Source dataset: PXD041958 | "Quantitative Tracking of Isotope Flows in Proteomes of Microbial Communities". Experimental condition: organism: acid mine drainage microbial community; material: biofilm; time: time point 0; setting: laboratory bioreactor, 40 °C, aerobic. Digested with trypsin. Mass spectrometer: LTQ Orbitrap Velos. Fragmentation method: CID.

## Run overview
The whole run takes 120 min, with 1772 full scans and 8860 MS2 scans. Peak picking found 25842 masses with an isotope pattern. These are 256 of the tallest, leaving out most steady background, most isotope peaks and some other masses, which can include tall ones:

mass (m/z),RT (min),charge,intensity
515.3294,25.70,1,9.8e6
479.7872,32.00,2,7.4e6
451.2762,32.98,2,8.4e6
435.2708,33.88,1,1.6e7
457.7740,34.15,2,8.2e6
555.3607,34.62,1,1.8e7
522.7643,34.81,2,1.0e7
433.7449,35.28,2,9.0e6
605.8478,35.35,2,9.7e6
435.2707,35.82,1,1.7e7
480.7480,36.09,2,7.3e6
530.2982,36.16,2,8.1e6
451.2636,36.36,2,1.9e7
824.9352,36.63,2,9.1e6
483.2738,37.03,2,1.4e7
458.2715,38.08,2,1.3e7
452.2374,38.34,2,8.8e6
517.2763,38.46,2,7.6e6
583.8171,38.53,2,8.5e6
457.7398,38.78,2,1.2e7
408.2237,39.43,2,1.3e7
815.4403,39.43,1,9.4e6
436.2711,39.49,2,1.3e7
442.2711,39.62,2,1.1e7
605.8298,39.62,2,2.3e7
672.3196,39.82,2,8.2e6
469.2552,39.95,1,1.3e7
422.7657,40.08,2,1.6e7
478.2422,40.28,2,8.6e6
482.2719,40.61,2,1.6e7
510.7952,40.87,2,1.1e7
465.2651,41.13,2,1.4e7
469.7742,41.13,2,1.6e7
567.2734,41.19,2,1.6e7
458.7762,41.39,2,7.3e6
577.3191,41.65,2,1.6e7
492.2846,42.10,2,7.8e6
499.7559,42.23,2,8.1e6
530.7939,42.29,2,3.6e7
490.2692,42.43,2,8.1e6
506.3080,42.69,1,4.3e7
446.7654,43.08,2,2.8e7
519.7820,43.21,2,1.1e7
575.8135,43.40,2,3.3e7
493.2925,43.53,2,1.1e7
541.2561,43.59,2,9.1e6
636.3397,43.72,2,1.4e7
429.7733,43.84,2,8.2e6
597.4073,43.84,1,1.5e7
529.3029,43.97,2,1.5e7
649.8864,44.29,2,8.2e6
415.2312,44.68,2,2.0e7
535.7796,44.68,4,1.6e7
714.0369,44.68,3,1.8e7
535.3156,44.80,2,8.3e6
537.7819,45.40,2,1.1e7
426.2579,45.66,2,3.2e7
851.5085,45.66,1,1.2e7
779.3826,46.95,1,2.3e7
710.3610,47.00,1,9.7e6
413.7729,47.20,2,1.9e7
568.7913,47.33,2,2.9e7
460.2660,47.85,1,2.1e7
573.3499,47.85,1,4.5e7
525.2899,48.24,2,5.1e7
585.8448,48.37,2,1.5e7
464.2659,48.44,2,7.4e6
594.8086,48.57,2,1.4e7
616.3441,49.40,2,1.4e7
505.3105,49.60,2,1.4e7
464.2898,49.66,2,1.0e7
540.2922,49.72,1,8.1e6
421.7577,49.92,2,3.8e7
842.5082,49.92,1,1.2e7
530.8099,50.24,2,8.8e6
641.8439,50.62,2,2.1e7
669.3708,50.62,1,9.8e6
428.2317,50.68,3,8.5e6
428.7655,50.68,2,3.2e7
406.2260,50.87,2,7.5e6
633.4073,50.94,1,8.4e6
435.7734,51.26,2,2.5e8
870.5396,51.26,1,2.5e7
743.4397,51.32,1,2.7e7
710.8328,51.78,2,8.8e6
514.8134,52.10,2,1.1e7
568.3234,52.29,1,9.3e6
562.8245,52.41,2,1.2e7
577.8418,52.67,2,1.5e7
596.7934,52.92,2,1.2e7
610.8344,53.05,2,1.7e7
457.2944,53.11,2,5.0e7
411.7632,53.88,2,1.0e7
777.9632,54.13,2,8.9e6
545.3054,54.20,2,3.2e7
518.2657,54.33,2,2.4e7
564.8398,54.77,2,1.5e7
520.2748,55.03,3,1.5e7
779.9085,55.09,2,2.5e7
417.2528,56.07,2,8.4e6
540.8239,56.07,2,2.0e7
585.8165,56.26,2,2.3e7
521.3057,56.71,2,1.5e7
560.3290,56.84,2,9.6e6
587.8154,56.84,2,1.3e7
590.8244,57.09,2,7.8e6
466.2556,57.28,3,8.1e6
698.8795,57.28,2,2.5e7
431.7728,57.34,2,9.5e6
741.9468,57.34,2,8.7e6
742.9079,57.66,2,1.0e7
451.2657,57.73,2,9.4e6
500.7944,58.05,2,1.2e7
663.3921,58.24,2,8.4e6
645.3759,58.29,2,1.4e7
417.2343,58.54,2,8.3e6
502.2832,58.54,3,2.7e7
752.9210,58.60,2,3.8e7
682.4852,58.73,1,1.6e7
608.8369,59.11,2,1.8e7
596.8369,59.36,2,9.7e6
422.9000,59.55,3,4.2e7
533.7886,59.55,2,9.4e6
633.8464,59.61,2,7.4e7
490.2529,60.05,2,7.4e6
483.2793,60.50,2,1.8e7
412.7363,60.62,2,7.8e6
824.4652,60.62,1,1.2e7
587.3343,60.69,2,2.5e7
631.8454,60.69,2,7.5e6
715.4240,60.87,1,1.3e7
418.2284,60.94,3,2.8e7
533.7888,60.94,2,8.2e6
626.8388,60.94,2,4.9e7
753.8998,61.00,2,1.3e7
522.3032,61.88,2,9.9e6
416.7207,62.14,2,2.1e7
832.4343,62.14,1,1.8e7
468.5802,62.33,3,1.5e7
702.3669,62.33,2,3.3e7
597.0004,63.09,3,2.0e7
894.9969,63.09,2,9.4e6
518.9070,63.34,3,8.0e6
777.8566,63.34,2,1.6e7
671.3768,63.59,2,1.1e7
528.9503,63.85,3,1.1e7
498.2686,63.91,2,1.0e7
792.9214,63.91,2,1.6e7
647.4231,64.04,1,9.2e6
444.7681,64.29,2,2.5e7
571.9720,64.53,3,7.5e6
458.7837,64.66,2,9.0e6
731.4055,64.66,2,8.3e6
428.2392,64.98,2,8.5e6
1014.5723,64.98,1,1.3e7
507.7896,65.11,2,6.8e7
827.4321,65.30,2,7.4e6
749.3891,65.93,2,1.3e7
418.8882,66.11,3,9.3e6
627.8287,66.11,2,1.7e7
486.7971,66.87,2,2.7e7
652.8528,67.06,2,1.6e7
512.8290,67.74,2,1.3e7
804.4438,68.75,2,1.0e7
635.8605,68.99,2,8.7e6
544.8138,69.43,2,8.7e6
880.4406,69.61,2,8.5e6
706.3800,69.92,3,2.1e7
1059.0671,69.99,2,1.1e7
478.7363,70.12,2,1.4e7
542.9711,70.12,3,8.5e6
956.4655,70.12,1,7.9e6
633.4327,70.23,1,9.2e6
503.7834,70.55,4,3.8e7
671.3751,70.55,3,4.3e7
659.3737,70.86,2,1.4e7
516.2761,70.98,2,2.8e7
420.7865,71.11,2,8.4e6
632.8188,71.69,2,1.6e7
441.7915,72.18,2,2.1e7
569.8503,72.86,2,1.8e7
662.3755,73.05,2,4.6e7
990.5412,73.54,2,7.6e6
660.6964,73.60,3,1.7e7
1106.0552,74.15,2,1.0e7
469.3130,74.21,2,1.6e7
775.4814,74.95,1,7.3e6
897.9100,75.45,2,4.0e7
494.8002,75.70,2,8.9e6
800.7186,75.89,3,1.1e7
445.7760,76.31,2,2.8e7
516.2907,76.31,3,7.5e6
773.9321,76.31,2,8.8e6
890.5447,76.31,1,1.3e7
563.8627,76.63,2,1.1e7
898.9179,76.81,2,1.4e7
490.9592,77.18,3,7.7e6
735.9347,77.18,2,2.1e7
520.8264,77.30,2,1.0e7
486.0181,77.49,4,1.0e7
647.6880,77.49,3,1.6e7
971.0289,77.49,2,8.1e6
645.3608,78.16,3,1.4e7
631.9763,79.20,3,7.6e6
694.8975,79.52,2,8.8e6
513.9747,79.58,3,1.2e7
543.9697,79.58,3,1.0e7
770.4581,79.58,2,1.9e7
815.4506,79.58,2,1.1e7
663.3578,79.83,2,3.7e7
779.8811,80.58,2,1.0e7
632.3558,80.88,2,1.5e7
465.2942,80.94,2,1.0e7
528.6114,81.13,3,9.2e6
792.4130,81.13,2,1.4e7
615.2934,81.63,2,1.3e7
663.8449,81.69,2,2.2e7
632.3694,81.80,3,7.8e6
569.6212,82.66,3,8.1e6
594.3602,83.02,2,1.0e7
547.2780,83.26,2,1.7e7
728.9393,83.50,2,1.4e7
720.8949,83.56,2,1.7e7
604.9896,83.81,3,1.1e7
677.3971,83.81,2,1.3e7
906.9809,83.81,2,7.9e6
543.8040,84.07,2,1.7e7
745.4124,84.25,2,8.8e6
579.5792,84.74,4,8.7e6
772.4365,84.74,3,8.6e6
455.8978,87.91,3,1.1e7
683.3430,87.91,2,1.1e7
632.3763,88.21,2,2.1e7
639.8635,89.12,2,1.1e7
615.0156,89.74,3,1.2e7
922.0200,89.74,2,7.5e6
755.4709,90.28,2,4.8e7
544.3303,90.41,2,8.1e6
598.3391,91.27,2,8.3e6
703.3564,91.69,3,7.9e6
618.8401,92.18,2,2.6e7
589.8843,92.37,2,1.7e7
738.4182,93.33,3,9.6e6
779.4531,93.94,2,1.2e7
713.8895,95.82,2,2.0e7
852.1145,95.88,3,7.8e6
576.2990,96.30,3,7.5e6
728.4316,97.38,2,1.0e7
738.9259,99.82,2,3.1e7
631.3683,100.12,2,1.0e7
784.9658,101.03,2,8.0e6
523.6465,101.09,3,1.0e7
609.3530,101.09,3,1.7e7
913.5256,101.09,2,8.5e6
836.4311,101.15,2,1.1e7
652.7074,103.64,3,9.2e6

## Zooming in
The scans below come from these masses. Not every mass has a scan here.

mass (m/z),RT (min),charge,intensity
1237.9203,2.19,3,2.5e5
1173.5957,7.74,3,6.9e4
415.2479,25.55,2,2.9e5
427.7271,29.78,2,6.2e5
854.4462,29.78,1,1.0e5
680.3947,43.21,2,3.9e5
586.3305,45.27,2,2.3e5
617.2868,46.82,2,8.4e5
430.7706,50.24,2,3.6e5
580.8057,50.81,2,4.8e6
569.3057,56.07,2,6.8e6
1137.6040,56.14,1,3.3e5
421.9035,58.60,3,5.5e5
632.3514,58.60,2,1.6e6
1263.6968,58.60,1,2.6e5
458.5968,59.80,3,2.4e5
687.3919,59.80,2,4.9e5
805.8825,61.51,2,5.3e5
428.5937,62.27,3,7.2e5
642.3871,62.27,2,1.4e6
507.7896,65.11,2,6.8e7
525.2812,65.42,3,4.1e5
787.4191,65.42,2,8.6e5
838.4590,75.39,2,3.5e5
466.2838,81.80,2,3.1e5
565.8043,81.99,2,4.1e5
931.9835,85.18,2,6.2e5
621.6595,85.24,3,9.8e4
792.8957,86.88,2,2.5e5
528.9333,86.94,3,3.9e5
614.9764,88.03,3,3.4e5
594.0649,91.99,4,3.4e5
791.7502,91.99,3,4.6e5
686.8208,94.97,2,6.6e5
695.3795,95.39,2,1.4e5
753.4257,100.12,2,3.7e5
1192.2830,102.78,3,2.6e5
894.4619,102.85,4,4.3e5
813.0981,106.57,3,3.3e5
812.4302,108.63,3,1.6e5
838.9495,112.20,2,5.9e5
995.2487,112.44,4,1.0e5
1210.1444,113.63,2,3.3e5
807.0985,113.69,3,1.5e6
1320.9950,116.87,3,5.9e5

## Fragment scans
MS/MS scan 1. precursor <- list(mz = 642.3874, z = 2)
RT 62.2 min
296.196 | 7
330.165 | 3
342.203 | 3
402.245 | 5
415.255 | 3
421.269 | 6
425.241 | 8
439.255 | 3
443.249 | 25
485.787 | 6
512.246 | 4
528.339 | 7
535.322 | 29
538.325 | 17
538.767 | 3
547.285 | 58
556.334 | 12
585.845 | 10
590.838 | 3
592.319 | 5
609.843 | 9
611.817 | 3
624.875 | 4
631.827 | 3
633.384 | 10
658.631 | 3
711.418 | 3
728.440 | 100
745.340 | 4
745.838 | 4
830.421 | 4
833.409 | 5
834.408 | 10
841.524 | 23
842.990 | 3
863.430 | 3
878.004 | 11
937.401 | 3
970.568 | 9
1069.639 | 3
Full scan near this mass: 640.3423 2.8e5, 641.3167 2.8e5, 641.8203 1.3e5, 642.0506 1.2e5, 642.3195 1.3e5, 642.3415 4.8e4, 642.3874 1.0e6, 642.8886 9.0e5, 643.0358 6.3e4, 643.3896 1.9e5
Labelled peaks: 402.245 y3 +LNR | 728.440 y6 +PTK | 841.524 y7 +I | 421.269 y7^2 | 970.568 y8 +E | 485.787 y8^2 | 1069.639 y9 +V | 535.322 y9^2 | 585.845 y10^2 +T | 443.249 b4 | 556.334 b5 +I | 711.418 y6-NH3 | 296.196 b3-H2O | 425.241 b4-H2O | 538.325 b5-H2O | 415.255 a4 | 528.339 a5 | 633.384 precursor-H2O^2 | 330.165 internal-TVE | 342.203 internal-VEI | 439.255 internal-VEIP
First choice: LTVEIPTKLNR [0.99]

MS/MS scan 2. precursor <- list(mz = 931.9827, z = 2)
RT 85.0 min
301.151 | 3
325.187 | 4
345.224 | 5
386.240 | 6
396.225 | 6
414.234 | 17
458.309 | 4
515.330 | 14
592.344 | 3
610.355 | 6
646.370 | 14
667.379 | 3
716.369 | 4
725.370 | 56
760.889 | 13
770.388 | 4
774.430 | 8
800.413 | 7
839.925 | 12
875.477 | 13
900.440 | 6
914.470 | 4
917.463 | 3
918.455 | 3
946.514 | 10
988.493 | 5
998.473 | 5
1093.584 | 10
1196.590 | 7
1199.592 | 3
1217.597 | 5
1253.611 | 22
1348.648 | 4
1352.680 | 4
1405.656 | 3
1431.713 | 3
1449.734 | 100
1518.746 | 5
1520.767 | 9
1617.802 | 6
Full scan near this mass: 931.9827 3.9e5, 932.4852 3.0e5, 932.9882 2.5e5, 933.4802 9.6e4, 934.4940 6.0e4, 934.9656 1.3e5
Labelled peaks: 345.224 y3 +VAR | 458.309 y4 +L | 515.330 y5 +G | 646.370 y6 +M | 774.430 y7 +Q | 875.477 y8 +T | 946.514 y9 +A | 1093.584 y10 +F | 1196.590 y11 +C | 1253.611 y12 +G | 1352.680 y13 +V | 1449.734 y14 +P | 725.370 y14^2 | 1520.767 y15 +A | 760.889 y15^2 | 839.925 y17^2 +SA | 414.234 b5 | 610.355 b7 +PV | 667.379 b8 +G | 770.388 b9 +C | 917.463 b10 +F | 988.493 b11 +A | 1217.597 b13 +TQ | 1348.648 b14 +M | 1405.656 b15 +G | 1518.746 b16 +L | 1617.802 b17 +V | 1431.713 y14-H2O | 716.369 y14-H2O^2 | 325.187 b4-H2O | 396.225 b5-H2O | 592.344 b7-H2O | 1199.592 b13-H2O | 386.240 a5 | 301.151 internal-ATQ
First choice: IASAAPVGCFATQMGLVAR [0.99]

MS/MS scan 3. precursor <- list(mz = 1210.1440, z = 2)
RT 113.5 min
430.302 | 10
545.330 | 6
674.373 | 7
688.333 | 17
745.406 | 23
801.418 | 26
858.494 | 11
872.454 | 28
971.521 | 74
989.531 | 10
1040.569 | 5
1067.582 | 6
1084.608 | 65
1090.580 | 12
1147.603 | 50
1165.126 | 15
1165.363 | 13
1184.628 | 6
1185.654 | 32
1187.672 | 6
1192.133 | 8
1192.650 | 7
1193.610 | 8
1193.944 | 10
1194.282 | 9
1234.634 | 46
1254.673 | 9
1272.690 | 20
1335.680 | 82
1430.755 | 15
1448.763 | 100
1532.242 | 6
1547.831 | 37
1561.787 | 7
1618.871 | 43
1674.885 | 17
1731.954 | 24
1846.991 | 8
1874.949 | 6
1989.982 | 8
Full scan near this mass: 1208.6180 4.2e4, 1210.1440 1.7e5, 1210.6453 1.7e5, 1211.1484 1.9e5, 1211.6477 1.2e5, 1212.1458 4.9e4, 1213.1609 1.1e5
Labelled peaks: 430.302 y4 | 545.330 y5 +D | 674.373 y6 +E | 745.406 y7 +A | 858.494 y8 +I | 989.531 y9 +M | 1090.580 y10 +T | 1147.603 y11 +G | 1234.634 y12 +S | 1335.680 y13 +T | 1448.763 y14 +L | 1547.831 y15 +V | 1618.871 y16 +A | 1731.954 y17 +I | 1846.991 y18 +D | 688.333 b6 | 801.418 b7 +I | 872.454 b8 +A | 971.521 b9 +V | 1084.608 b10 +L | 1185.654 b11 +T | 1272.690 b12 +S | 1430.755 b14 +GT | 1561.787 b15 +M | 1674.885 b16 +I | 1874.949 b18 +AE | 1989.982 b19 +D | 1067.582 b10-NH3 | 1254.673 b12-H2O
First choice: KAMLEDIAVLTSGTMIAEDLGLK [0.99]

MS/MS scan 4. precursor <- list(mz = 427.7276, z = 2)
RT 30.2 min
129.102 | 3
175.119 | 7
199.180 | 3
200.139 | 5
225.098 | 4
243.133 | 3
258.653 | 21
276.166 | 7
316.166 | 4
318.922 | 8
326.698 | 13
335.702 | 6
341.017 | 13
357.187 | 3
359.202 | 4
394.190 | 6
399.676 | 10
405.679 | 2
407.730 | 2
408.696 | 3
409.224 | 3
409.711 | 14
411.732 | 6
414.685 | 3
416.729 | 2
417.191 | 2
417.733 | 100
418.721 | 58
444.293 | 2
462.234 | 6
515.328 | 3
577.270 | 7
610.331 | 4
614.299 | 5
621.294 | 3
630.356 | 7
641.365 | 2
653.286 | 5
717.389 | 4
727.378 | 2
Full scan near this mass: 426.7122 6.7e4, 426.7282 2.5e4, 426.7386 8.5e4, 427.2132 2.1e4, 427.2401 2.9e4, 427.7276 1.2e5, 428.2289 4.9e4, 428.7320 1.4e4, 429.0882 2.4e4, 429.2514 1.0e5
Labelled peaks: 175.119 y1 +R | 630.356 y6 | 717.389 y7 +S | 359.202 y7^2 | 225.098 b2 +HS | 409.224 b4 +AL | 418.721 precursor-H2O^2
First choice: HSALEAAR [0.95]

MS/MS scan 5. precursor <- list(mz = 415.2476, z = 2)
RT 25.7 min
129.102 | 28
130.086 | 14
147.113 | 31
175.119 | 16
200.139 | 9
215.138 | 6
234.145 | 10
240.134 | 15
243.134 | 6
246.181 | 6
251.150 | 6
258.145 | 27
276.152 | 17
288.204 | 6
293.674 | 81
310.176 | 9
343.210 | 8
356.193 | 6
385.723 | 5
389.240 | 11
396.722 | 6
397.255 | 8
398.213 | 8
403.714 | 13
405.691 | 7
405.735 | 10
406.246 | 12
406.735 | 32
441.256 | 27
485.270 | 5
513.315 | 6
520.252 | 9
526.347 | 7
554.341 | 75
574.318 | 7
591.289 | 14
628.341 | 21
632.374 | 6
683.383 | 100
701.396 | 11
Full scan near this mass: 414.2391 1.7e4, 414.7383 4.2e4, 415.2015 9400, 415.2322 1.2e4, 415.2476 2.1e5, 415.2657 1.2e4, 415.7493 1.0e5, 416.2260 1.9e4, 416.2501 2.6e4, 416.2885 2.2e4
Labelled peaks: 147.113 y1 +K | 276.152 y2 +E | 389.240 y3 +I | 441.256 b4 | 554.341 b5 +I | 683.383 b6 +E | 129.102 y1-H2O | 130.086 y1-NH3 | 258.145 y2-H2O | 526.347 a5 | 406.246 precursor-H2O^2 | 406.735 precursor-NH3^2 | 215.138 internal-IE-CO | 243.134 internal-IE
First choice: RNAVIEK [0.80]

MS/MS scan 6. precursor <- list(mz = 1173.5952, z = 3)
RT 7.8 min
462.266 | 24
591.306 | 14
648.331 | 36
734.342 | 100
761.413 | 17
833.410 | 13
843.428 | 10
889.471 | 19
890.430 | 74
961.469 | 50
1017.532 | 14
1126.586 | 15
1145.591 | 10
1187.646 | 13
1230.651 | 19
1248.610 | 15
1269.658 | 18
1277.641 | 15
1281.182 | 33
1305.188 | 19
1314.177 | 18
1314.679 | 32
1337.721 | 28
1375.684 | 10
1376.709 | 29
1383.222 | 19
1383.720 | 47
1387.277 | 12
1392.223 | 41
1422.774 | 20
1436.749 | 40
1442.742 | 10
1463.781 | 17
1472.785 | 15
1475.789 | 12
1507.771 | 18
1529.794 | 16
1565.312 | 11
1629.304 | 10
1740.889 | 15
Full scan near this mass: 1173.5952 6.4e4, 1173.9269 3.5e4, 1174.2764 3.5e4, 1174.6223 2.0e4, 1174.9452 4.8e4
Labelled peaks: 734.342 y6 | 833.410 y7 +V | 890.430 y8 +G | 961.469 y9 +A | 1248.610 y12 +SSI | 1017.532 y20^2 | 1740.889 b17 | 1314.177 b26^2 | 1392.223 b28^2 +GV | 1442.742 b29^2 +T | 1269.658 b25-H2O^2 | 1383.222 b28-H2O^2 | 1383.720 b28-NH3^2 | 1314.679 b26^2 iso1
First choice: AEVVGTVFESIVDHASVLSNTLSSIAGVTENQSR selected as M+2 [0.35]; AEVVGTVFESIVDHASVLSN(deam)TLSSIAGVTENQSR selected as M+1 [0.20]
The extra dalton could be deamidation or an isotope peak.

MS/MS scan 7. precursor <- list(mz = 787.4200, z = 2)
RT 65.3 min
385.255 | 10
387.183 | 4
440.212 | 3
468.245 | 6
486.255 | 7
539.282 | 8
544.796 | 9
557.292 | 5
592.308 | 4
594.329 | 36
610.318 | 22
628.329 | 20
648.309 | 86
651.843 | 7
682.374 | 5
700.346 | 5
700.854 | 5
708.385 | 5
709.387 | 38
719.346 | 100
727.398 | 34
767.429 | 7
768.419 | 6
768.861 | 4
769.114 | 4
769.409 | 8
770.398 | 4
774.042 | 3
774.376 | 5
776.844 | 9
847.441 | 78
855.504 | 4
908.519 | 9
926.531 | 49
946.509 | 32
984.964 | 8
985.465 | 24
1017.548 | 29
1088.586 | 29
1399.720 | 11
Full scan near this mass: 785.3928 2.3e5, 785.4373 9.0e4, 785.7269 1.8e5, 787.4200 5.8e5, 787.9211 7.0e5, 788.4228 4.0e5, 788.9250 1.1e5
Labelled peaks: 648.309 y6 | 719.346 y7 +A | 847.441 y8 +K | 946.509 y9 +V | 1017.548 y10 +A | 1088.586 y11 +A | 544.796 y11^2 | 594.329 y12^2 +V | 651.843 y13^2 +N(deam) | 708.385 y14^2 +L | 387.183 b4 | 486.255 b5 +V | 557.292 b6 +A | 628.329 b7 +A | 727.398 b8 +V | 926.531 b10 +KA | 1399.720 b15 | 468.245 b5-H2O | 539.282 b6-H2O | 610.318 b7-H2O | 709.387 b8-H2O | 908.519 b10-H2O
First choice: GTLN(deam)VAAVKAPGFGDR [0.99]

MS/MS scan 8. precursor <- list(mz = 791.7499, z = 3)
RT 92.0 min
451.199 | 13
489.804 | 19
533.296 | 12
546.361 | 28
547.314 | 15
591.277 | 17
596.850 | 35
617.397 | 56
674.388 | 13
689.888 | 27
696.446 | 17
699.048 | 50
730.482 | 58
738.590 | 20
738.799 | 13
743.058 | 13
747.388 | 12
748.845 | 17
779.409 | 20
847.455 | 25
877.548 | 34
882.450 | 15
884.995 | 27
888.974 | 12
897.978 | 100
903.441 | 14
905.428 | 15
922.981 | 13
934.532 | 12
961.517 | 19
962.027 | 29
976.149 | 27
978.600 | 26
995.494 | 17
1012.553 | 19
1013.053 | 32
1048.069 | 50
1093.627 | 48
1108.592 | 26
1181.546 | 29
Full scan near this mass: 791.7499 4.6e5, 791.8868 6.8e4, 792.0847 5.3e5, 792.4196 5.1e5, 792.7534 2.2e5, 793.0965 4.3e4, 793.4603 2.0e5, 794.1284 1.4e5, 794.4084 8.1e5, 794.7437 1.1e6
Labelled peaks: 546.361 y5 | 617.397 y6 +A | 730.482 y7 +I | 877.548 y8 +F | 978.600 y9 +T | 489.804 y9^2 | 1093.627 y10 +D | 547.314 y10^2 | 596.850 y11^2 +V | 689.888 y13^2 +AD | 747.388 y14^2 +D | 847.455 y16^2 +VT | 897.978 y17^2 +T | 962.027 y18^2 +K | 1012.553 y19^2 +T | 1048.069 y20^2 +A | 699.048 y20^3 | 451.199 b4 | 779.409 b7 +KTV | 995.494 b9 +TD | 1181.546 b11 +AD | 591.277 b11^2 | 748.845 b14^2 +VDT | 888.974 y17-H2O^2 | 905.428 b17-H2O^2 | 1013.053 y19^2 iso1
First choice: FMATKTVTDADVDTFIAALSKK [0.99]

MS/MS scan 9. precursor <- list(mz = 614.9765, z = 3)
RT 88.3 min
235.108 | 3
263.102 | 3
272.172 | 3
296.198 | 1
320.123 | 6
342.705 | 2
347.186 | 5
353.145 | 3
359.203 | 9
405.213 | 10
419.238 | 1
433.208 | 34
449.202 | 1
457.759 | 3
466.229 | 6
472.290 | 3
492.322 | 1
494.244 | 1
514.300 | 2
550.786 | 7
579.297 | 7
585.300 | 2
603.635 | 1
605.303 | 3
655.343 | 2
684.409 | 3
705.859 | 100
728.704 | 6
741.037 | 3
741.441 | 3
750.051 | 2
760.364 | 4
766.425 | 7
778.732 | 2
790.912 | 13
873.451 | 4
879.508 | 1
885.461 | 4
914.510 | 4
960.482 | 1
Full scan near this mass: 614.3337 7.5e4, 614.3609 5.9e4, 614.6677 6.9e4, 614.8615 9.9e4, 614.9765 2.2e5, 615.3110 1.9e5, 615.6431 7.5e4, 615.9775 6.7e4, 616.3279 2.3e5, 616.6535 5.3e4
Labelled peaks: 705.859 y14^2 | 790.912 y16^2 +GI | 263.102 b2 +DF | 320.123 b3 +G | 433.208 b4 +I | 235.108 a2 | 405.213 a4
First choice: DFGIPDFASLHPGGSLGR [0.50]

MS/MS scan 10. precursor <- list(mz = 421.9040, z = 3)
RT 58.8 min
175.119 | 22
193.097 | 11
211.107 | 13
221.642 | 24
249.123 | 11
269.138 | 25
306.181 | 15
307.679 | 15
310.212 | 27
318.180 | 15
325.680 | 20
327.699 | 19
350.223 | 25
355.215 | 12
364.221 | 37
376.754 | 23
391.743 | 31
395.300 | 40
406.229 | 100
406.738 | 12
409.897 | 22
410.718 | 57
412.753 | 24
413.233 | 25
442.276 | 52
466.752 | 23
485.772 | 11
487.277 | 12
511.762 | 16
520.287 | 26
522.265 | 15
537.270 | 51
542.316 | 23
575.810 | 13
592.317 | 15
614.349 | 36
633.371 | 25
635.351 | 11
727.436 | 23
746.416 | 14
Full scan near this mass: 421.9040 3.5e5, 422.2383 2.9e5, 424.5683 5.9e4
Labelled peaks: 406.229 y4 | 537.270 y5 +M | 269.138 y5^2 | 325.680 y6^2 +L | 511.762 y10^2 | 575.810 y11^2 +K | 614.349 b6 | 307.679 b6^2 | 727.436 b7 +L | 364.221 b7^2 | 355.215 b7-H2O^2
First choice: IKISGDLMSATK [0.90]

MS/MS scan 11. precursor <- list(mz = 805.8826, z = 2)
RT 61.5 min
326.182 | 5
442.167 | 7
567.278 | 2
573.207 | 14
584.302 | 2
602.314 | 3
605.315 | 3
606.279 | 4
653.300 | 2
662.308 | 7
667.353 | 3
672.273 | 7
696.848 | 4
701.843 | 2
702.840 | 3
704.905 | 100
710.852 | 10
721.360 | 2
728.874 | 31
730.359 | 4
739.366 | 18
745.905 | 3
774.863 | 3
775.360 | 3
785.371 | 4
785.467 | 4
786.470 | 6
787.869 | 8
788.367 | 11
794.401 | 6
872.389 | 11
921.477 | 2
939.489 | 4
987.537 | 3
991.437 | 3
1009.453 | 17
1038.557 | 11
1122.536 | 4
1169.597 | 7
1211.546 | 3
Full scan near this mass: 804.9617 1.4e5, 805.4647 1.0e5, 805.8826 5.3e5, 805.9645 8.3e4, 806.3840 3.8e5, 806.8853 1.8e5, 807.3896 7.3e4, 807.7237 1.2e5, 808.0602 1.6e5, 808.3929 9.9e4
Labelled peaks: 442.167 y5 | 573.207 y6 +M | 672.273 y7 +V | 872.389 y9 +SL | 1009.453 y10 +H | 1122.536 y11 +I | 662.308 y13^2 +SN | 602.314 b6 | 739.366 b7 +H | 939.489 b9 +SL | 1038.557 b10 +V | 1169.597 b11 +M | 710.852 b14^2 +GGH | 991.437 y10-H2O | 653.300 y13-H2O^2 | 702.840 y14-H2O^2 | 584.302 b6-H2O | 721.360 b7-H2O | 921.477 b9-H2O | 701.843 b14-H2O^2 | 730.359 b15-H2O^2
First choice: TSVSNIHSLVMGGHGD [0.99]

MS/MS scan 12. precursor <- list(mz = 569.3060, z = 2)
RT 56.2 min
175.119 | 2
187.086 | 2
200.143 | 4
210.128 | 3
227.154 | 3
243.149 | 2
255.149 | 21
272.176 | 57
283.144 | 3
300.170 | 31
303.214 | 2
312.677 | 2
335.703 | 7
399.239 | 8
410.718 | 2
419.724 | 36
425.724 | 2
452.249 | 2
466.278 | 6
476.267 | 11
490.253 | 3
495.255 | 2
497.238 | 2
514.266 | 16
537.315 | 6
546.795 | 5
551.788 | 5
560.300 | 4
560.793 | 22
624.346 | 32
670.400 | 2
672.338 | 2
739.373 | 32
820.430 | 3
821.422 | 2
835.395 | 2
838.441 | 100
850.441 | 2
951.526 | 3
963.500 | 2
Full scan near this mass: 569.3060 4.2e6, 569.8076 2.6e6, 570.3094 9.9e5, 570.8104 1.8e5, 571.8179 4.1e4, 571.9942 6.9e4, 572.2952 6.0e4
Labelled peaks: 175.119 y1 +R | 303.214 y2 +K | 466.278 y3 +Y | 537.315 y4 +A | 624.346 y5 +S | 312.677 y5^2 | 739.373 y6 +D | 838.441 y7 +V | 419.724 y7^2 | 951.526 y8 +I | 476.267 y8^2 | 300.170 b2 +WI | 399.239 b3 +V | 514.266 b4 +D | 672.338 b6 +SA | 835.395 b7 +Y | 963.500 b8 +K | 820.430 y7-H2O | 821.422 y7-NH3 | 410.718 y7-H2O^2 | 272.176 a2 | 560.300 precursor-H2O^2 | 560.793 precursor-NH3^2
First choice: WIVDSAYKR [0.99]

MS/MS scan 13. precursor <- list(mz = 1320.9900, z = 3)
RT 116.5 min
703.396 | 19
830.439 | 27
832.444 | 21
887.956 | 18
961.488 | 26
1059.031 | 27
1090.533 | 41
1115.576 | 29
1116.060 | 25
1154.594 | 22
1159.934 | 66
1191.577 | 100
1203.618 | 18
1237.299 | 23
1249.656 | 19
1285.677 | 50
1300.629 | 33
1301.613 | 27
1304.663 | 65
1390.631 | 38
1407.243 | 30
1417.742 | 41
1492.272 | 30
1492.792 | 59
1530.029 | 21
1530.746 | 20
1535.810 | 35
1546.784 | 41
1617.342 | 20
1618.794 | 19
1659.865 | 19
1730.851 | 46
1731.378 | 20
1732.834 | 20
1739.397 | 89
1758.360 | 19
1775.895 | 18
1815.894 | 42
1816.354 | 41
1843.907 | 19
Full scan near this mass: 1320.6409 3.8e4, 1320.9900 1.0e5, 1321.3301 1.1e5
Labelled peaks: 703.396 y6 | 832.444 y7 +E | 961.488 y8 +E | 1090.533 y9 +E | 1191.577 y10 +T | 1304.663 y11 +L | 1417.742 y12 +L | 1546.784 y13 +E | 1659.865 y14 +I | 830.439 y14^2 | 887.956 y15^2 +D | 1059.031 y18^2 +IND | 1115.576 y19^2 +I | 1285.677 y23^2 | 1407.243 y25^2 +KD | 1492.272 y27^2 +GI | 1535.810 y28^2 +S | 1617.342 y29^2 +Y | 1739.397 y31^2 +PF | 1203.618 y32^3 +M | 1237.299 y33^3 +T | 1390.631 b12 | 1730.851 b16
First choice: SYTMPFYSGIKDGGLIIINDDIELLTEEEKEDLAK selected as M+1 [0.99]

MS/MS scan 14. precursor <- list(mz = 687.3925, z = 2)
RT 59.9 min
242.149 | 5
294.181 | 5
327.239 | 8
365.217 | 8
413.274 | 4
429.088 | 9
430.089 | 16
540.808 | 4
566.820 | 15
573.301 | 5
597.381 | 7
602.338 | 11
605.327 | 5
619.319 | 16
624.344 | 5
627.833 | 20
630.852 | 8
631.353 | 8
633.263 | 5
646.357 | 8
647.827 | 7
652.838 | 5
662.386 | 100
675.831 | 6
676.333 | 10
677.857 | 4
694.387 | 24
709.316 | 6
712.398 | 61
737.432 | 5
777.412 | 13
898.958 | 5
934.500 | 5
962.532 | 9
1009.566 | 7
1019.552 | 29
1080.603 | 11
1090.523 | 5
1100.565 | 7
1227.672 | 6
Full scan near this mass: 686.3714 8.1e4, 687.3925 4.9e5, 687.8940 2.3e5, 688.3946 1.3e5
Labelled peaks: 294.181 y2 +FK | 365.217 y3 +A | 662.386 y6 +PSI | 777.412 y7 +D | 962.532 y9 +GK | 1019.552 y10 +G | 566.820 y11^2 +I | 602.338 y12^2 +A | 630.852 y13^2 +G | 242.149 b3 +IGA | 712.398 b8 | 1009.566 b11 +PSI | 1080.603 b12 +A | 540.808 b12^2 | 1227.672 b13 +F | 694.387 b8-H2O | 631.353 y13^2 iso1
First choice: IGAIGGKDPSIAFK [0.99]

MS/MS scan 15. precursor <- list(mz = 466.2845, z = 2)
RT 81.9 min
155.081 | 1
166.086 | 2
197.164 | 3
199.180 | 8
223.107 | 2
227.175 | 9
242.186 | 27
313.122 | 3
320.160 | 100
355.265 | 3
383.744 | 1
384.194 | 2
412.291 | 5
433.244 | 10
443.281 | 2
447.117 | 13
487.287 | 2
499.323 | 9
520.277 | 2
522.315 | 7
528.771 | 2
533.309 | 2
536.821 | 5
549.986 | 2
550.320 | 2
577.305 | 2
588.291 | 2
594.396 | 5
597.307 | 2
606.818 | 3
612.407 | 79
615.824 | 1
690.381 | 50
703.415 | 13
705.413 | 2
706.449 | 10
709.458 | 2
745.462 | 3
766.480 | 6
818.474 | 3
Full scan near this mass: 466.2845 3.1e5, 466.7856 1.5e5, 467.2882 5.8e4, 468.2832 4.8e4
Labelled peaks: 166.086 y1 +F | 223.107 y2 +G | 320.160 y3 +P | 433.244 y4 +I | 520.277 y5 +S | 690.381 y7 +LG | 818.474 y8 +K | 242.186 b2 +LK | 412.291 b4 +LG | 499.323 b5 +S | 612.407 b6 +I | 709.458 b7 +P | 766.480 b8 +G | 383.744 b8^2 | 594.396 b6-H2O | 155.081 internal-PG
First choice: LKLGSIPGF [0.99]

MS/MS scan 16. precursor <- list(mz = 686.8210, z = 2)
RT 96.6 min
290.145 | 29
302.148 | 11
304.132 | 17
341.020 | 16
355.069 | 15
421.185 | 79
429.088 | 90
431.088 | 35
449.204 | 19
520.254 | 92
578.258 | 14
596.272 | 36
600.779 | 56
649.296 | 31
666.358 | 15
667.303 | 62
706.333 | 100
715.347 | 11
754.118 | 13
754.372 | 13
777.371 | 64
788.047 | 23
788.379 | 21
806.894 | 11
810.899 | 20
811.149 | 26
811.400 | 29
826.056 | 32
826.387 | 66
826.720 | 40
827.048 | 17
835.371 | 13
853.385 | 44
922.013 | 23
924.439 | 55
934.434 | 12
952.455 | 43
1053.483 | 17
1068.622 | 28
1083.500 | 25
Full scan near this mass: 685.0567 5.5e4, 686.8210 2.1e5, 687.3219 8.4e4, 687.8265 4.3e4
Labelled peaks: 290.145 y2 +DR | 421.185 y3 +M | 520.254 y4 +V | 706.333 y5 +W | 777.371 y6 +A | 924.439 y7 +F | 1053.483 y8 +E | 600.779 y9^2 +F | 449.204 b4 | 596.272 b5 +F | 667.303 b6 +A | 853.385 b7 +W | 952.455 b8 +V | 1083.500 b9 +M | 302.148 b3-H2O | 578.258 b5-H2O | 649.296 b6-H2O | 835.371 b7-H2O
First choice: ATFEFAWVMDR [0.99]

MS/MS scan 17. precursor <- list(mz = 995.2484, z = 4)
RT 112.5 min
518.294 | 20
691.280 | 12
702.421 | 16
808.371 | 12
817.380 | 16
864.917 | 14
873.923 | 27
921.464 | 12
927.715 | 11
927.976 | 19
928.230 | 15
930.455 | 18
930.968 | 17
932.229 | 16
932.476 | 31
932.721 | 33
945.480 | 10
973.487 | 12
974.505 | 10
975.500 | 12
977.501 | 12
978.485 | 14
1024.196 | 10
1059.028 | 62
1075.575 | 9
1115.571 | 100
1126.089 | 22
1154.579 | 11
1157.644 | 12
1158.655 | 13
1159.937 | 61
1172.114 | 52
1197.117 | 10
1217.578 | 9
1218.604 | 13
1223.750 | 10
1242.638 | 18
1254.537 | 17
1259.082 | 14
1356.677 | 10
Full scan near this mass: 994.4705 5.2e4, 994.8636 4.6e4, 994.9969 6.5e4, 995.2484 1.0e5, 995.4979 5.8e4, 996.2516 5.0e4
Labelled peaks: 1059.028 y18^2 | 1115.571 y19^2 +I | 1172.114 y20^2 +I | 1024.196 y28^3 | 1159.937 y31^3 +PFY | 1242.638 y33^3 +TM(ox) | 932.229 y33^4 | 817.380 b15^2 | 873.923 b16^2 +I | 930.455 b17^2 +I | 808.371 b15-H2O^2 | 864.917 b16-H2O^2 | 921.464 b17-H2O^2 | 978.485 b18-NH3^2 | 932.476 y33^4 iso1 | 932.721 y33^4 iso2
First choice: SYTM(ox)PFYSGIKDGGLIIINDDIELLTEEEKEDLAK selected as M+2 [0.60]

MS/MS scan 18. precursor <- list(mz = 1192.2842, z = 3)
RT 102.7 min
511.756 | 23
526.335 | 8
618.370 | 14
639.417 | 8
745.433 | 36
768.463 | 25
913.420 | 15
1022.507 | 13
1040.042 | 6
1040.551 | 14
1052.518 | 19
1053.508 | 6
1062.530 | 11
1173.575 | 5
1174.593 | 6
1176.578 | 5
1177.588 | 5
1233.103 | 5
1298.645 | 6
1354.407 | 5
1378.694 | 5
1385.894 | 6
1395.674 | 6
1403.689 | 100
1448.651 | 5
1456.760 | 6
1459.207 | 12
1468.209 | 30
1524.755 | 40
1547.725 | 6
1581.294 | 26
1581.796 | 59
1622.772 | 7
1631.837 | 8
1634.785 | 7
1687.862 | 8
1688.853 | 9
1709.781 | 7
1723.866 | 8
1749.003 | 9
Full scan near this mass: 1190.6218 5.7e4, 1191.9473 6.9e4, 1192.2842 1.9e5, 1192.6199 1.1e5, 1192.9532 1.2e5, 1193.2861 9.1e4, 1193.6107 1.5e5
Labelled peaks: 618.370 y5 | 1022.507 y9 | 511.756 y9^2 | 913.420 y16^2 | 1233.103 y22^2 | 1403.689 y25^2 +PIM | 1468.209 y26^2 +E | 1524.755 y27^2 +L | 1581.294 y28^2 +I | 1687.862 y31^2 +GGV | 526.335 b6 | 639.417 b7 +L | 768.463 b8 +E | 1749.003 b17 | 1053.508 y19-NH3^2 | 1459.207 y26-H2O^2 | 1581.796 y28^2 iso1
First choice: KAGGVILEPIMNVEVVVPEEYLGDTMGDLSSRR selected as M+1 [0.90]

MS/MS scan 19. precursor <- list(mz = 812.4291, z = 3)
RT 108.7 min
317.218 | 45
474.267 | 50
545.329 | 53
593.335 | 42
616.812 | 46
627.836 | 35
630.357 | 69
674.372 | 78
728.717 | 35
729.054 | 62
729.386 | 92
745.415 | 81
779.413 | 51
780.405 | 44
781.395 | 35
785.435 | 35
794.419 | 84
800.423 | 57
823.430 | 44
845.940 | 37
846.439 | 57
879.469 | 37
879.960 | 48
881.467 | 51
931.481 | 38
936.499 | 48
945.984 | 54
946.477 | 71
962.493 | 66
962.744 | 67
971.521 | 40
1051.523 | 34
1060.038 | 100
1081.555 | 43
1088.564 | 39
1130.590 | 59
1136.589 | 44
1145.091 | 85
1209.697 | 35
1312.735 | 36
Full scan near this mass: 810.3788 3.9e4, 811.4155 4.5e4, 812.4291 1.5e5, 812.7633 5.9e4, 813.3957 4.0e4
Against scan 3, this peptide measures about 15.99 Da heavier. The peaks in common include that scan's b9, y5, y6 and y7.
Labelled peaks: 317.218 y3 +GLK | 545.329 y5 +DL | 674.372 y6 +E | 745.415 y7 +A | 971.521 b9 | 593.335 b11^2 +LT | 845.940 b16^2 | 881.467 b17^2 +A | 945.984 b18^2 +E | 1060.038 b20^2 +DL | 1088.564 b21^2 +G | 1145.091 b22^2 +L | 616.812 y12-H2O^2 | 627.836 b12-H2O^2 | 780.405 b15-H2O^2 | 1051.523 b20-NH3^2 | 1136.589 b22-NH3^2 | 846.439 b16^2 iso1 | 946.477 b18^2 iso1
First choice: KAMLEDIAVLTSGTM(ox)IAEDLGLK [0.90]

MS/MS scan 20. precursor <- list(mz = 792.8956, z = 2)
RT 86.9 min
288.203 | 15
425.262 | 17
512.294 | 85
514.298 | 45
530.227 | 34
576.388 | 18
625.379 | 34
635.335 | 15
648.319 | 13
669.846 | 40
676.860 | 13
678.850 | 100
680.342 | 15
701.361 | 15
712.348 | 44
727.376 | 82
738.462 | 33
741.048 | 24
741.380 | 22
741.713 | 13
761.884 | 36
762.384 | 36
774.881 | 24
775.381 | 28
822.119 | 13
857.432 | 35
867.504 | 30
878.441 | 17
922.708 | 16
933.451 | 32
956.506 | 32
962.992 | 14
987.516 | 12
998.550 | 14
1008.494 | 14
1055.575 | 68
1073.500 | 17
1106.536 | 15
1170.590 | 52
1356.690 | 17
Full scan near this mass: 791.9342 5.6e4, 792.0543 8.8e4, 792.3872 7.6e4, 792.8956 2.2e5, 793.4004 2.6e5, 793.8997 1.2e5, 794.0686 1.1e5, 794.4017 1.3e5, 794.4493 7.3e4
Labelled peaks: 288.203 y2 +LR | 425.262 y3 +H | 512.294 y4 +S | 625.379 y5 +L | 738.462 y6 +L | 867.504 y7 +E | 998.550 y8 +M | 1055.575 y9 +G | 1170.590 y10 +D | 635.335 y11^2 +V | 1356.690 y12 +S | 678.850 y12^2 | 727.376 y13^2 +P | 530.227 b5 | 1073.500 b10 | 669.846 y12-H2O^2
First choice: MPSVDGMELLSHLR [0.99]

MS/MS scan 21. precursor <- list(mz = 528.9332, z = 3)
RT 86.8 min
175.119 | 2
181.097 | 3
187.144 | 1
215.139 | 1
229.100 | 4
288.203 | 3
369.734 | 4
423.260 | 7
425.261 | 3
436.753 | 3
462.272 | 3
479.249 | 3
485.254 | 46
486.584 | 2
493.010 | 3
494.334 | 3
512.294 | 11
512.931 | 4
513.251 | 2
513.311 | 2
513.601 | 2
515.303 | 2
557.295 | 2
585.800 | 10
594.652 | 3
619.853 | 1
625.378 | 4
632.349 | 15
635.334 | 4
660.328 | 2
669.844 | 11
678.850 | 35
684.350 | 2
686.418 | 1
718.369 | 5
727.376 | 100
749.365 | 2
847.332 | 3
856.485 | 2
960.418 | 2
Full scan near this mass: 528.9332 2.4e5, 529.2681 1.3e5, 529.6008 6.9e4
The same neutral mass as scan 20, at another charge and at about the same time. Recurring here: scan 20's y2, y3, y4, y5, y11^2, y12^2 and y13^2.
Labelled peaks: 175.119 y1 +R | 288.203 y2 +L | 425.261 y3 +H | 512.294 y4 +S | 625.378 y5 +L | 369.734 y6^2 +L | 585.800 y10^2 | 635.334 y11^2 +V | 678.850 y12^2 +S | 727.376 y13^2 +P | 485.254 y13^3 | 229.100 b2 +MP | 847.332 b8 | 960.418 b9 +L | 669.844 y12-H2O^2 | 718.369 y13-H2O^2
First choice: MPSVDGMELLSHLR [0.99]

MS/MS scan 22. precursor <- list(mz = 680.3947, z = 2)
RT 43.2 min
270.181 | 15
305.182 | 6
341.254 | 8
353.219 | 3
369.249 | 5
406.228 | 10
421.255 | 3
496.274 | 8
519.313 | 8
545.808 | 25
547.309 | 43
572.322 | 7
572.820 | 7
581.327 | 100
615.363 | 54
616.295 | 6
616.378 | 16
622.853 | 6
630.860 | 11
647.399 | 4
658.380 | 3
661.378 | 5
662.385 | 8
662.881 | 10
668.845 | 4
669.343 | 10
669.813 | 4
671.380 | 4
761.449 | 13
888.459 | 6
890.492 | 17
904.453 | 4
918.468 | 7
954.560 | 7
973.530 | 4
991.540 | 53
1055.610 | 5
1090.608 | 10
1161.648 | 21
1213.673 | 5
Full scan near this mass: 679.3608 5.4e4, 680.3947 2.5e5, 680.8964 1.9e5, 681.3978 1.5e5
Labelled peaks: 305.182 y3 +SAK | 406.228 y4 +T | 519.313 y5 +L | 761.449 y7 +NK | 890.492 y8 +E | 991.540 y9 +T | 496.274 y9^2 | 1090.608 y10 +V | 545.808 y10^2 | 1161.648 y11 +A | 581.327 y11^2 | 630.860 y12^2 +V | 270.181 b3 +VVA | 369.249 b4 +V | 954.560 b9 | 1055.610 b10 +T | 1213.673 b12 +SA | 973.530 y9-H2O | 572.322 y11-H2O^2 | 341.254 a4 | 572.820 y11-H2O^2 iso1
First choice: VVAVTENKLTSAK [0.99]

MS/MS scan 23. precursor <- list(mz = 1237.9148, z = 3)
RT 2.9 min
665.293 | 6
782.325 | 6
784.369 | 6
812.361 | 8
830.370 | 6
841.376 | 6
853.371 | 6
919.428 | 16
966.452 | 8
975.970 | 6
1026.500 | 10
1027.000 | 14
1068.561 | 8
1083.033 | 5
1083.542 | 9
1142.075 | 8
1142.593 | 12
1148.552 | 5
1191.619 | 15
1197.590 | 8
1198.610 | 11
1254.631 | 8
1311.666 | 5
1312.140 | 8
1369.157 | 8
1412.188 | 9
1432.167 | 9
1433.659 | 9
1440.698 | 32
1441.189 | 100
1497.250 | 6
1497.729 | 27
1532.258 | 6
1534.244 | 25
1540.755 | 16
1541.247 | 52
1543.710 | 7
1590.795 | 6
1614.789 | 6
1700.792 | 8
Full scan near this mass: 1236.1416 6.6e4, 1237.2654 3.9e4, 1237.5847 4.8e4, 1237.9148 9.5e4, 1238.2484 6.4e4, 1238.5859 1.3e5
Labelled peaks: 782.325 y6 | 853.371 y7 +A | 966.452 y8 +L | 841.376 y14^2 | 919.428 y16^2 +GV | 975.970 y17^2 +L | 1026.500 y18^2 +T | 1083.033 y19^2 +L | 1197.590 y21^2 +TQ | 1369.157 y24^2 +N(deam)DL | 1441.189 y26^2 +GS | 1497.729 y27^2 +I | 1541.247 y28^2 +S | 1614.789 y29^2 +F | 1700.792 y31^2 +DG | 830.370 b7 | 1432.167 y26-H2O^2 | 1532.258 y28-H2O^2 | 812.361 b7-H2O | 1027.000 y18^2 iso1 | 1083.542 y19^2 iso1
First choice: YFDGFSIGSN(deam)DLTQLTLGVDRDSEILAESFDER selected as M+1 [0.45]; YFDGFSIGSNDLTQ(deam)LTLGVDRDSEILAESFDER selected as M+1 [0.45]

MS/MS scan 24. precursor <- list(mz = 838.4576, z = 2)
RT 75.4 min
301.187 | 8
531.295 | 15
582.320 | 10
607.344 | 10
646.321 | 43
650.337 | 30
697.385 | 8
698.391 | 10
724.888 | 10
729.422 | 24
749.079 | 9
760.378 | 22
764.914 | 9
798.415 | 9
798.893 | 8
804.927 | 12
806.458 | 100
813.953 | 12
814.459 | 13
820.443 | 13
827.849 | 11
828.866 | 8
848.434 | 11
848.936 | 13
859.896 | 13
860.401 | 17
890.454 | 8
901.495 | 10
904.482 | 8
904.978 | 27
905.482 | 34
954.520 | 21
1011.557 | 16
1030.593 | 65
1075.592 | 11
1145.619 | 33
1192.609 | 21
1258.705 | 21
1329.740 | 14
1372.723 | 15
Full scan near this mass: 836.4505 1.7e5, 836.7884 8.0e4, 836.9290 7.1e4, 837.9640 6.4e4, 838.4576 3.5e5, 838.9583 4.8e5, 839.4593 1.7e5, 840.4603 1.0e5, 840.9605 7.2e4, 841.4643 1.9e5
Labelled peaks: 607.344 y5 | 1030.593 y10 | 1145.619 y11 +D | 1258.705 y12 +I | 1329.740 y13 +A | 729.422 y14^2 +K | 531.295 b5 | 646.321 b6 +D | 582.320 b6-CH4SO | 806.458 precursor-CH4SO^2
First choice: AM(ox)KAIDGGPVIFELAK [0.90]

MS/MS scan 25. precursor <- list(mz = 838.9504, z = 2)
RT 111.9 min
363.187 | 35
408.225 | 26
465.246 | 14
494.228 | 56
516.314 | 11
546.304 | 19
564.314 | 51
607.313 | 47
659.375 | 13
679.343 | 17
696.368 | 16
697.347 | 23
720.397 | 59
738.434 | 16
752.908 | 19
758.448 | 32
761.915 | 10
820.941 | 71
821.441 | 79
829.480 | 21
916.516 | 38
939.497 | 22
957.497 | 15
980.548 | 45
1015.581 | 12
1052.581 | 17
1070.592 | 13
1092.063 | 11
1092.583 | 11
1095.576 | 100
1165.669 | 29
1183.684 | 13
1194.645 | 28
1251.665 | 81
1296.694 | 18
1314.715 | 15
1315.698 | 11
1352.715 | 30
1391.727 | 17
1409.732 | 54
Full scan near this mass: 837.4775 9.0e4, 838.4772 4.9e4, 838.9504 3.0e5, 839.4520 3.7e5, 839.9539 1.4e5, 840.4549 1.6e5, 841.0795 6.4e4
Labelled peaks: 363.187 y3 +SEK | 494.228 y4 +M | 607.313 y5 +L | 720.397 y6 +L | 980.548 y8 +FI | 1095.576 y9 +D | 1194.645 y10 +V | 1251.665 y11 +G | 1352.715 y12 +T | 1409.732 y13 +G | 761.915 y14^2 +L | 697.347 b8 | 957.497 b10 +FI | 1070.592 b11 +L | 1183.684 b12 +L | 1314.715 b13 +M | 1391.727 y13-H2O | 696.368 y13-H2O^2 | 752.908 y14-H2O^2 | 408.225 b5-H2O | 465.246 b6-H2O | 564.314 b7-H2O | 679.343 b8-H2O | 939.497 b10-H2O | 1052.581 b11-H2O | 1165.669 b12-H2O | 1296.694 b13-H2O
First choice: GPLGTGVDFILLMSEK [0.99]

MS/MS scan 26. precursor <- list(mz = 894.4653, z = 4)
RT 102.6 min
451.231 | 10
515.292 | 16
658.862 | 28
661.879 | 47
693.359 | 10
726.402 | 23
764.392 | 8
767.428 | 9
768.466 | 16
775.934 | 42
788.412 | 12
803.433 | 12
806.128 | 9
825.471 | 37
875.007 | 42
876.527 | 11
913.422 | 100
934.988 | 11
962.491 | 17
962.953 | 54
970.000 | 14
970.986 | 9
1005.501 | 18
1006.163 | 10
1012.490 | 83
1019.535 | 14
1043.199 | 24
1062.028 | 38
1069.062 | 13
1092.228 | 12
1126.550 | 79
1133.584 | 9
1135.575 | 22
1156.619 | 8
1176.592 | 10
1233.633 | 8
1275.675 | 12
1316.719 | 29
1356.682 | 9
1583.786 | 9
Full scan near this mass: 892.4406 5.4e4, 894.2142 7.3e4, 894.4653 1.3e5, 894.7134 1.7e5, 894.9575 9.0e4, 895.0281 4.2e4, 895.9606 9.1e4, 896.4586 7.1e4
Labelled peaks: 913.422 y16^2 | 962.953 y17^2 +V | 1012.490 y18^2 +V | 1062.028 y19^2 +V | 1126.550 y20^2 +E | 768.466 b8 | 661.879 b13^2 | 726.402 b14^2 +E | 775.934 b15^2 +V | 825.471 b16^2 +V | 875.007 b17^2 +V | 767.428 b15-NH3^2
First choice: KAGGVILEPIMNVEVVVPEEYLGDTMGDLSSRR selected as M+1 [0.60]

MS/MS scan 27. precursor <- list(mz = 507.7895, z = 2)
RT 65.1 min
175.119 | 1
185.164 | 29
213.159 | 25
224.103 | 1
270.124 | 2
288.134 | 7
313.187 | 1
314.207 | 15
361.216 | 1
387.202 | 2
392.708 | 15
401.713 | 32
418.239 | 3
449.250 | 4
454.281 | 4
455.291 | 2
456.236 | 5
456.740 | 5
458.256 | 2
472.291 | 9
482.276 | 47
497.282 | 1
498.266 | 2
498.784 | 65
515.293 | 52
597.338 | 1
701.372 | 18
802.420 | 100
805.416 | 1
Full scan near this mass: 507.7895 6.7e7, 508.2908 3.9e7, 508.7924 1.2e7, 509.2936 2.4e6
Labelled peaks: 175.119 y1 +R | 361.216 y3 +SV | 418.239 y4 +G | 515.293 y5 +P | 701.372 y6 +W | 802.420 y7 +T | 401.713 y7^2 | 458.256 y8^2 +I | 213.159 b2 +VI | 314.207 b3 +T | 597.338 b5 +WP | 497.282 y5-H2O | 498.266 y5-NH3 | 392.708 y7-H2O^2 | 449.250 y8-H2O^2 | 482.276 b4-H2O | 185.164 a2 | 498.784 precursor-H2O^2 | 270.124 internal-TW-H2O | 288.134 internal-TW
First choice: VITWPGSVR [0.99]

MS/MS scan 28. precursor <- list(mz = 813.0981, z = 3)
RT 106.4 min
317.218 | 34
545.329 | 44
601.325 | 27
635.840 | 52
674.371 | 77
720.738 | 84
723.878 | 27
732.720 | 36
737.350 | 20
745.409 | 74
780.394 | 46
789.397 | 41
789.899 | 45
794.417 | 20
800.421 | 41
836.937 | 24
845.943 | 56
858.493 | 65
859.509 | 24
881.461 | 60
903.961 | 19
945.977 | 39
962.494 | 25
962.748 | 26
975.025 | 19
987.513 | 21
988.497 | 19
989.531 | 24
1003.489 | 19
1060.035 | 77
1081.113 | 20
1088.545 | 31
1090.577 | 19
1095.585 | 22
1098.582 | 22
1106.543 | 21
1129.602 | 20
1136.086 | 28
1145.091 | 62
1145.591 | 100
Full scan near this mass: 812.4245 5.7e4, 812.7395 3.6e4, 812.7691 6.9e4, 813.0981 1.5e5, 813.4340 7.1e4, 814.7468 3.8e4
Labelled peaks: 317.218 y3 +GLK | 545.329 y5 +DL | 674.371 y6 +E | 745.409 y7 +A | 858.493 y8 +I | 989.531 y9 +M | 1090.577 y10 +T | 987.513 b9 | 601.325 b11^2 +LT | 723.878 b14^2 +SGT | 789.397 b15^2 +M | 845.943 b16^2 +I | 881.461 b17^2 +A | 945.977 b18^2 +E | 1003.489 b19^2 +D | 1060.035 b20^2 +L | 1088.545 b21^2 +G | 1145.091 b22^2 +L | 1129.602 y11-H2O | 1145.591 y22-NH3^2 | 635.840 b12-H2O^2 | 780.394 b15-H2O^2 | 836.937 b16-H2O^2 | 1136.086 b22-H2O^2 | 789.899 b15^2 iso1
First choice: KAM(ox)LEDIAVLTSGTMIAEDLGLK selected as M+2 [0.99]

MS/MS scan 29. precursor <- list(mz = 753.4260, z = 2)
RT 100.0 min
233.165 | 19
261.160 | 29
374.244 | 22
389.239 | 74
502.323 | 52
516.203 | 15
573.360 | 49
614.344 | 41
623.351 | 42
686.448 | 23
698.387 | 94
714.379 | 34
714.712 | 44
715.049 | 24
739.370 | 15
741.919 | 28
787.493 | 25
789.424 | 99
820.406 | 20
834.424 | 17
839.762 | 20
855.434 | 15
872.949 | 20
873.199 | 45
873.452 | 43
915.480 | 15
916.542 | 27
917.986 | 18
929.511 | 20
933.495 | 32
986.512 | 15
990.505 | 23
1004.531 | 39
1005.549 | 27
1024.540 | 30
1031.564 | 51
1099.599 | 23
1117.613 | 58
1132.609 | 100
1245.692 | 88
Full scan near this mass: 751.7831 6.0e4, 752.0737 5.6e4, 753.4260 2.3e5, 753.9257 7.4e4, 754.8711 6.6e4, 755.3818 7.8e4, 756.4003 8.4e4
Labelled peaks: 389.239 y3 +LEK | 502.323 y4 +I | 573.360 y5 +A | 686.448 y6 +L | 787.493 y7 +T | 916.542 y8 +E | 1031.564 y9 +D | 1132.609 y10 +T | 1245.692 y11 +L | 623.351 y11^2 | 261.160 b2 +LF | 374.244 b3 +L | 820.406 b7 | 933.495 b8 +L | 1004.531 b9 +A | 1117.613 b10 +I | 614.344 y11-H2O^2 | 915.480 b8-H2O | 986.512 b9-H2O | 1099.599 b10-H2O | 233.165 a2
First choice: LFLTDETLAILEK [0.99]

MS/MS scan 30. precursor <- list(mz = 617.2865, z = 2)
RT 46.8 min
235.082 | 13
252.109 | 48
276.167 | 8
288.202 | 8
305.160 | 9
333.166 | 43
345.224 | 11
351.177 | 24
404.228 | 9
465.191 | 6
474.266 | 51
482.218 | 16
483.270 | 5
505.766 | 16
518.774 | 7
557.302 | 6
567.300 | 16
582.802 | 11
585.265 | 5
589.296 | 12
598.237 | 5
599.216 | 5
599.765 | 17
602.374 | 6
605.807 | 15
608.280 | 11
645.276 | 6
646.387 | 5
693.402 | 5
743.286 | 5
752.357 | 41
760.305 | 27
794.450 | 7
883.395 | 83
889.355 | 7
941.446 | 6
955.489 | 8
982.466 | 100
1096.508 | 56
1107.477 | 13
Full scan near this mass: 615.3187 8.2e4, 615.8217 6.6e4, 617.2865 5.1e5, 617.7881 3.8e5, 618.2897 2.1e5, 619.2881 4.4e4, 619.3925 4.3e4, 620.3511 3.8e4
Labelled peaks: 345.224 y3 +VAR | 474.266 y4 +E | 589.296 y5 +D | 752.357 y6 +Y | 883.395 y7 +M | 982.466 y8 +V | 1096.508 y9 +N | 252.109 b2 +HN | 351.177 b3 +V | 482.218 b4 +M | 645.276 b5 +Y | 760.305 b6 +D | 889.355 b7 +E | 235.082 b2-NH3 | 333.166 b3-H2O | 465.191 b4-NH3 | 743.286 b6-NH3 | 608.280 precursor-H2O^2
First choice: HNVMYDEVAR [0.99]

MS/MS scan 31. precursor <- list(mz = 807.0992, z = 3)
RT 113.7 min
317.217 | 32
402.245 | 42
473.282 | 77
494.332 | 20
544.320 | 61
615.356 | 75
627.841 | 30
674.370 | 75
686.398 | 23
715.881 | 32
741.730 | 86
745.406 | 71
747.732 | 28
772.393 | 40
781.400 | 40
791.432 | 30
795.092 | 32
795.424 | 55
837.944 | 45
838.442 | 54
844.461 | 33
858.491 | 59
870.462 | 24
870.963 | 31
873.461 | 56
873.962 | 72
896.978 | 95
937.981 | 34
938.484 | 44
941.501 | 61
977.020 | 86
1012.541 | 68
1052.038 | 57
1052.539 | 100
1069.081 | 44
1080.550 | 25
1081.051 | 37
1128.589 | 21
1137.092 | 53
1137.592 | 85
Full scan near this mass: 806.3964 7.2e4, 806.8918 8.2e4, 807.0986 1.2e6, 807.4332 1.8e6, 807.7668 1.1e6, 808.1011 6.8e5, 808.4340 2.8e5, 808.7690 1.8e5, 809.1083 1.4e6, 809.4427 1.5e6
Same neutral mass as scan 3, in a different charge state and at about the same time. Recurring here: scan 3's y6, y7 and y8.
Labelled peaks: 317.217 y3 +GLK | 674.370 y6 +EDL | 745.406 y7 +A | 858.491 y8 +I | 715.881 b14^2 | 781.400 b15^2 +M | 837.944 b16^2 +I | 873.461 b17^2 +A | 937.981 b18^2 +E | 1052.038 b20^2 +DL | 1080.550 b21^2 +G | 1137.092 b22^2 +L | 1137.592 y22-NH3^2 | 627.841 b12-H2O^2 | 772.393 b15-H2O^2 | 838.442 b16^2 iso1 | 873.962 b17^2 iso1 | 938.484 b18^2 iso1 | 1052.539 b20^2 iso1 | 1081.051 b21^2 iso1
First choice: KAMLEDIAVLTSGTMIAEDLGLK [0.90]

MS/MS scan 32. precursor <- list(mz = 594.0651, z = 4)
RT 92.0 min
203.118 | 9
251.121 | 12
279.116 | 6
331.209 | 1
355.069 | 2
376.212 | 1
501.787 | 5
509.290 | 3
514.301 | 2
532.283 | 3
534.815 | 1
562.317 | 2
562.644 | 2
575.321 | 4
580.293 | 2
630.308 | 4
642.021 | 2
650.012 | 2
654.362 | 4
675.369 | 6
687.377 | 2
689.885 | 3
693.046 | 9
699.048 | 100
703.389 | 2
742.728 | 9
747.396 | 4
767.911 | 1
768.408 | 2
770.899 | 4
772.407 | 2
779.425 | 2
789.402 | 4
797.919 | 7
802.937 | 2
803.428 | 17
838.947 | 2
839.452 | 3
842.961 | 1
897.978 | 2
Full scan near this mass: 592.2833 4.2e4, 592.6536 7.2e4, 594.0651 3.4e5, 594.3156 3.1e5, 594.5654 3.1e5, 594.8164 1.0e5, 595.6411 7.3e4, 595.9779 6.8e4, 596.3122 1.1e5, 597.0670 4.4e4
The same neutral mass as scan 8, at another charge and at about the same time. Recurring here: that scan's y13^2, y14^2, y17^2 and y20^3.
Labelled peaks: 654.362 y12^2 | 689.885 y13^2 +A | 747.396 y14^2 +D | 797.919 y15^2 +T | 532.283 y15^3 | 897.978 y17^2 +TV | 675.369 y19^3 +TK | 699.048 y20^3 +A | 742.728 y21^3 +M | 279.116 b2 +FM | 789.402 y15-NH3^2 | 838.947 y16-NH3^2 | 251.121 a2 | 839.452 y16-NH3^2 iso1
First choice: FMATKTVTDADVDTFIAALSKK [0.90]

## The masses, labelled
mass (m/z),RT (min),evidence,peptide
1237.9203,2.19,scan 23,YFDGFSIGSN(deam)DLTQLTLGVDRDSEILAESFDER selected as M+1 (uncertain)
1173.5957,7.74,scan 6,AEVVGTVFESIVDHASVLSNTLSSIAGVTENQSR selected as M+2 (only a guess)
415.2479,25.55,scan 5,RNAVIEK (uncertain)
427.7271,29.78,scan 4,HSALEAAR
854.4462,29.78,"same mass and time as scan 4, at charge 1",HSALEAAR
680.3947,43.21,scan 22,VVAVTENKLTSAK
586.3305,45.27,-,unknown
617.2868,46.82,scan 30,HNVMYDEVAR
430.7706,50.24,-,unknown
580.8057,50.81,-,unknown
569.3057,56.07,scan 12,WIVDSAYKR
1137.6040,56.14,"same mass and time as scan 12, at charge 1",WIVDSAYKR
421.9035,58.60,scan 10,IKISGDLMSATK
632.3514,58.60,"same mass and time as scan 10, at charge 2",IKISGDLMSATK
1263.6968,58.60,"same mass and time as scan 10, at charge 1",IKISGDLMSATK
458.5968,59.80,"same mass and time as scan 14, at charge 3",IGAIGGKDPSIAFK
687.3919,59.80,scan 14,IGAIGGKDPSIAFK
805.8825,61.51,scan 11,TSVSNIHSLVMGGHGD
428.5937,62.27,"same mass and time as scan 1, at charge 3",LTVEIPTKLNR
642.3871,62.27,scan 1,LTVEIPTKLNR
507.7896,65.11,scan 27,VITWPGSVR
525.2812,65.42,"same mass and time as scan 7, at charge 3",GTLN(deam)VAAVKAPGFGDR
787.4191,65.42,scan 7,GTLN(deam)VAAVKAPGFGDR
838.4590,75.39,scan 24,AM(ox)KAIDGGPVIFELAK
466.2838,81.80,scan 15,LKLGSIPGF
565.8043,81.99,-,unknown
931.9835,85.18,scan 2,IASAAPVGCFATQMGLVAR
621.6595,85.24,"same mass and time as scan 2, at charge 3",IASAAPVGCFATQMGLVAR
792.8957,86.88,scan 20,MPSVDGMELLSHLR
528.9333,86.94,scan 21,MPSVDGMELLSHLR
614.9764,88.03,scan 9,DFGIPDFASLHPGGSLGR (only a guess)
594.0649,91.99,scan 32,FMATKTVTDADVDTFIAALSKK
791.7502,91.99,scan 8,FMATKTVTDADVDTFIAALSKK
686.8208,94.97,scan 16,ATFEFAWVMDR
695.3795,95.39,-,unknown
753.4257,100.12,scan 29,LFLTDETLAILEK
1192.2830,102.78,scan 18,KAGGVILEPIMNVEVVVPEEYLGDTMGDLSSRR selected as M+1
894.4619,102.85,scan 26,KAGGVILEPIMNVEVVVPEEYLGDTMGDLSSRR selected as M+1 (uncertain)
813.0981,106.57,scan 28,KAM(ox)LEDIAVLTSGTMIAEDLGLK selected as M+2
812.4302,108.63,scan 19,KAMLEDIAVLTSGTM(ox)IAEDLGLK
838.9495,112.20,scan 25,GPLGTGVDFILLMSEK
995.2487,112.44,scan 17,SYTM(ox)PFYSGIKDGGLIIINDDIELLTEEEKEDLAK selected as M+2 (uncertain)
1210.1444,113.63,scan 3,KAMLEDIAVLTSGTMIAEDLGLK
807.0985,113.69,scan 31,KAMLEDIAVLTSGTMIAEDLGLK
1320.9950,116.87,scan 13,SYTMPFYSGIKDGGLIIINDDIELLTEEEKEDLAK selected as M+1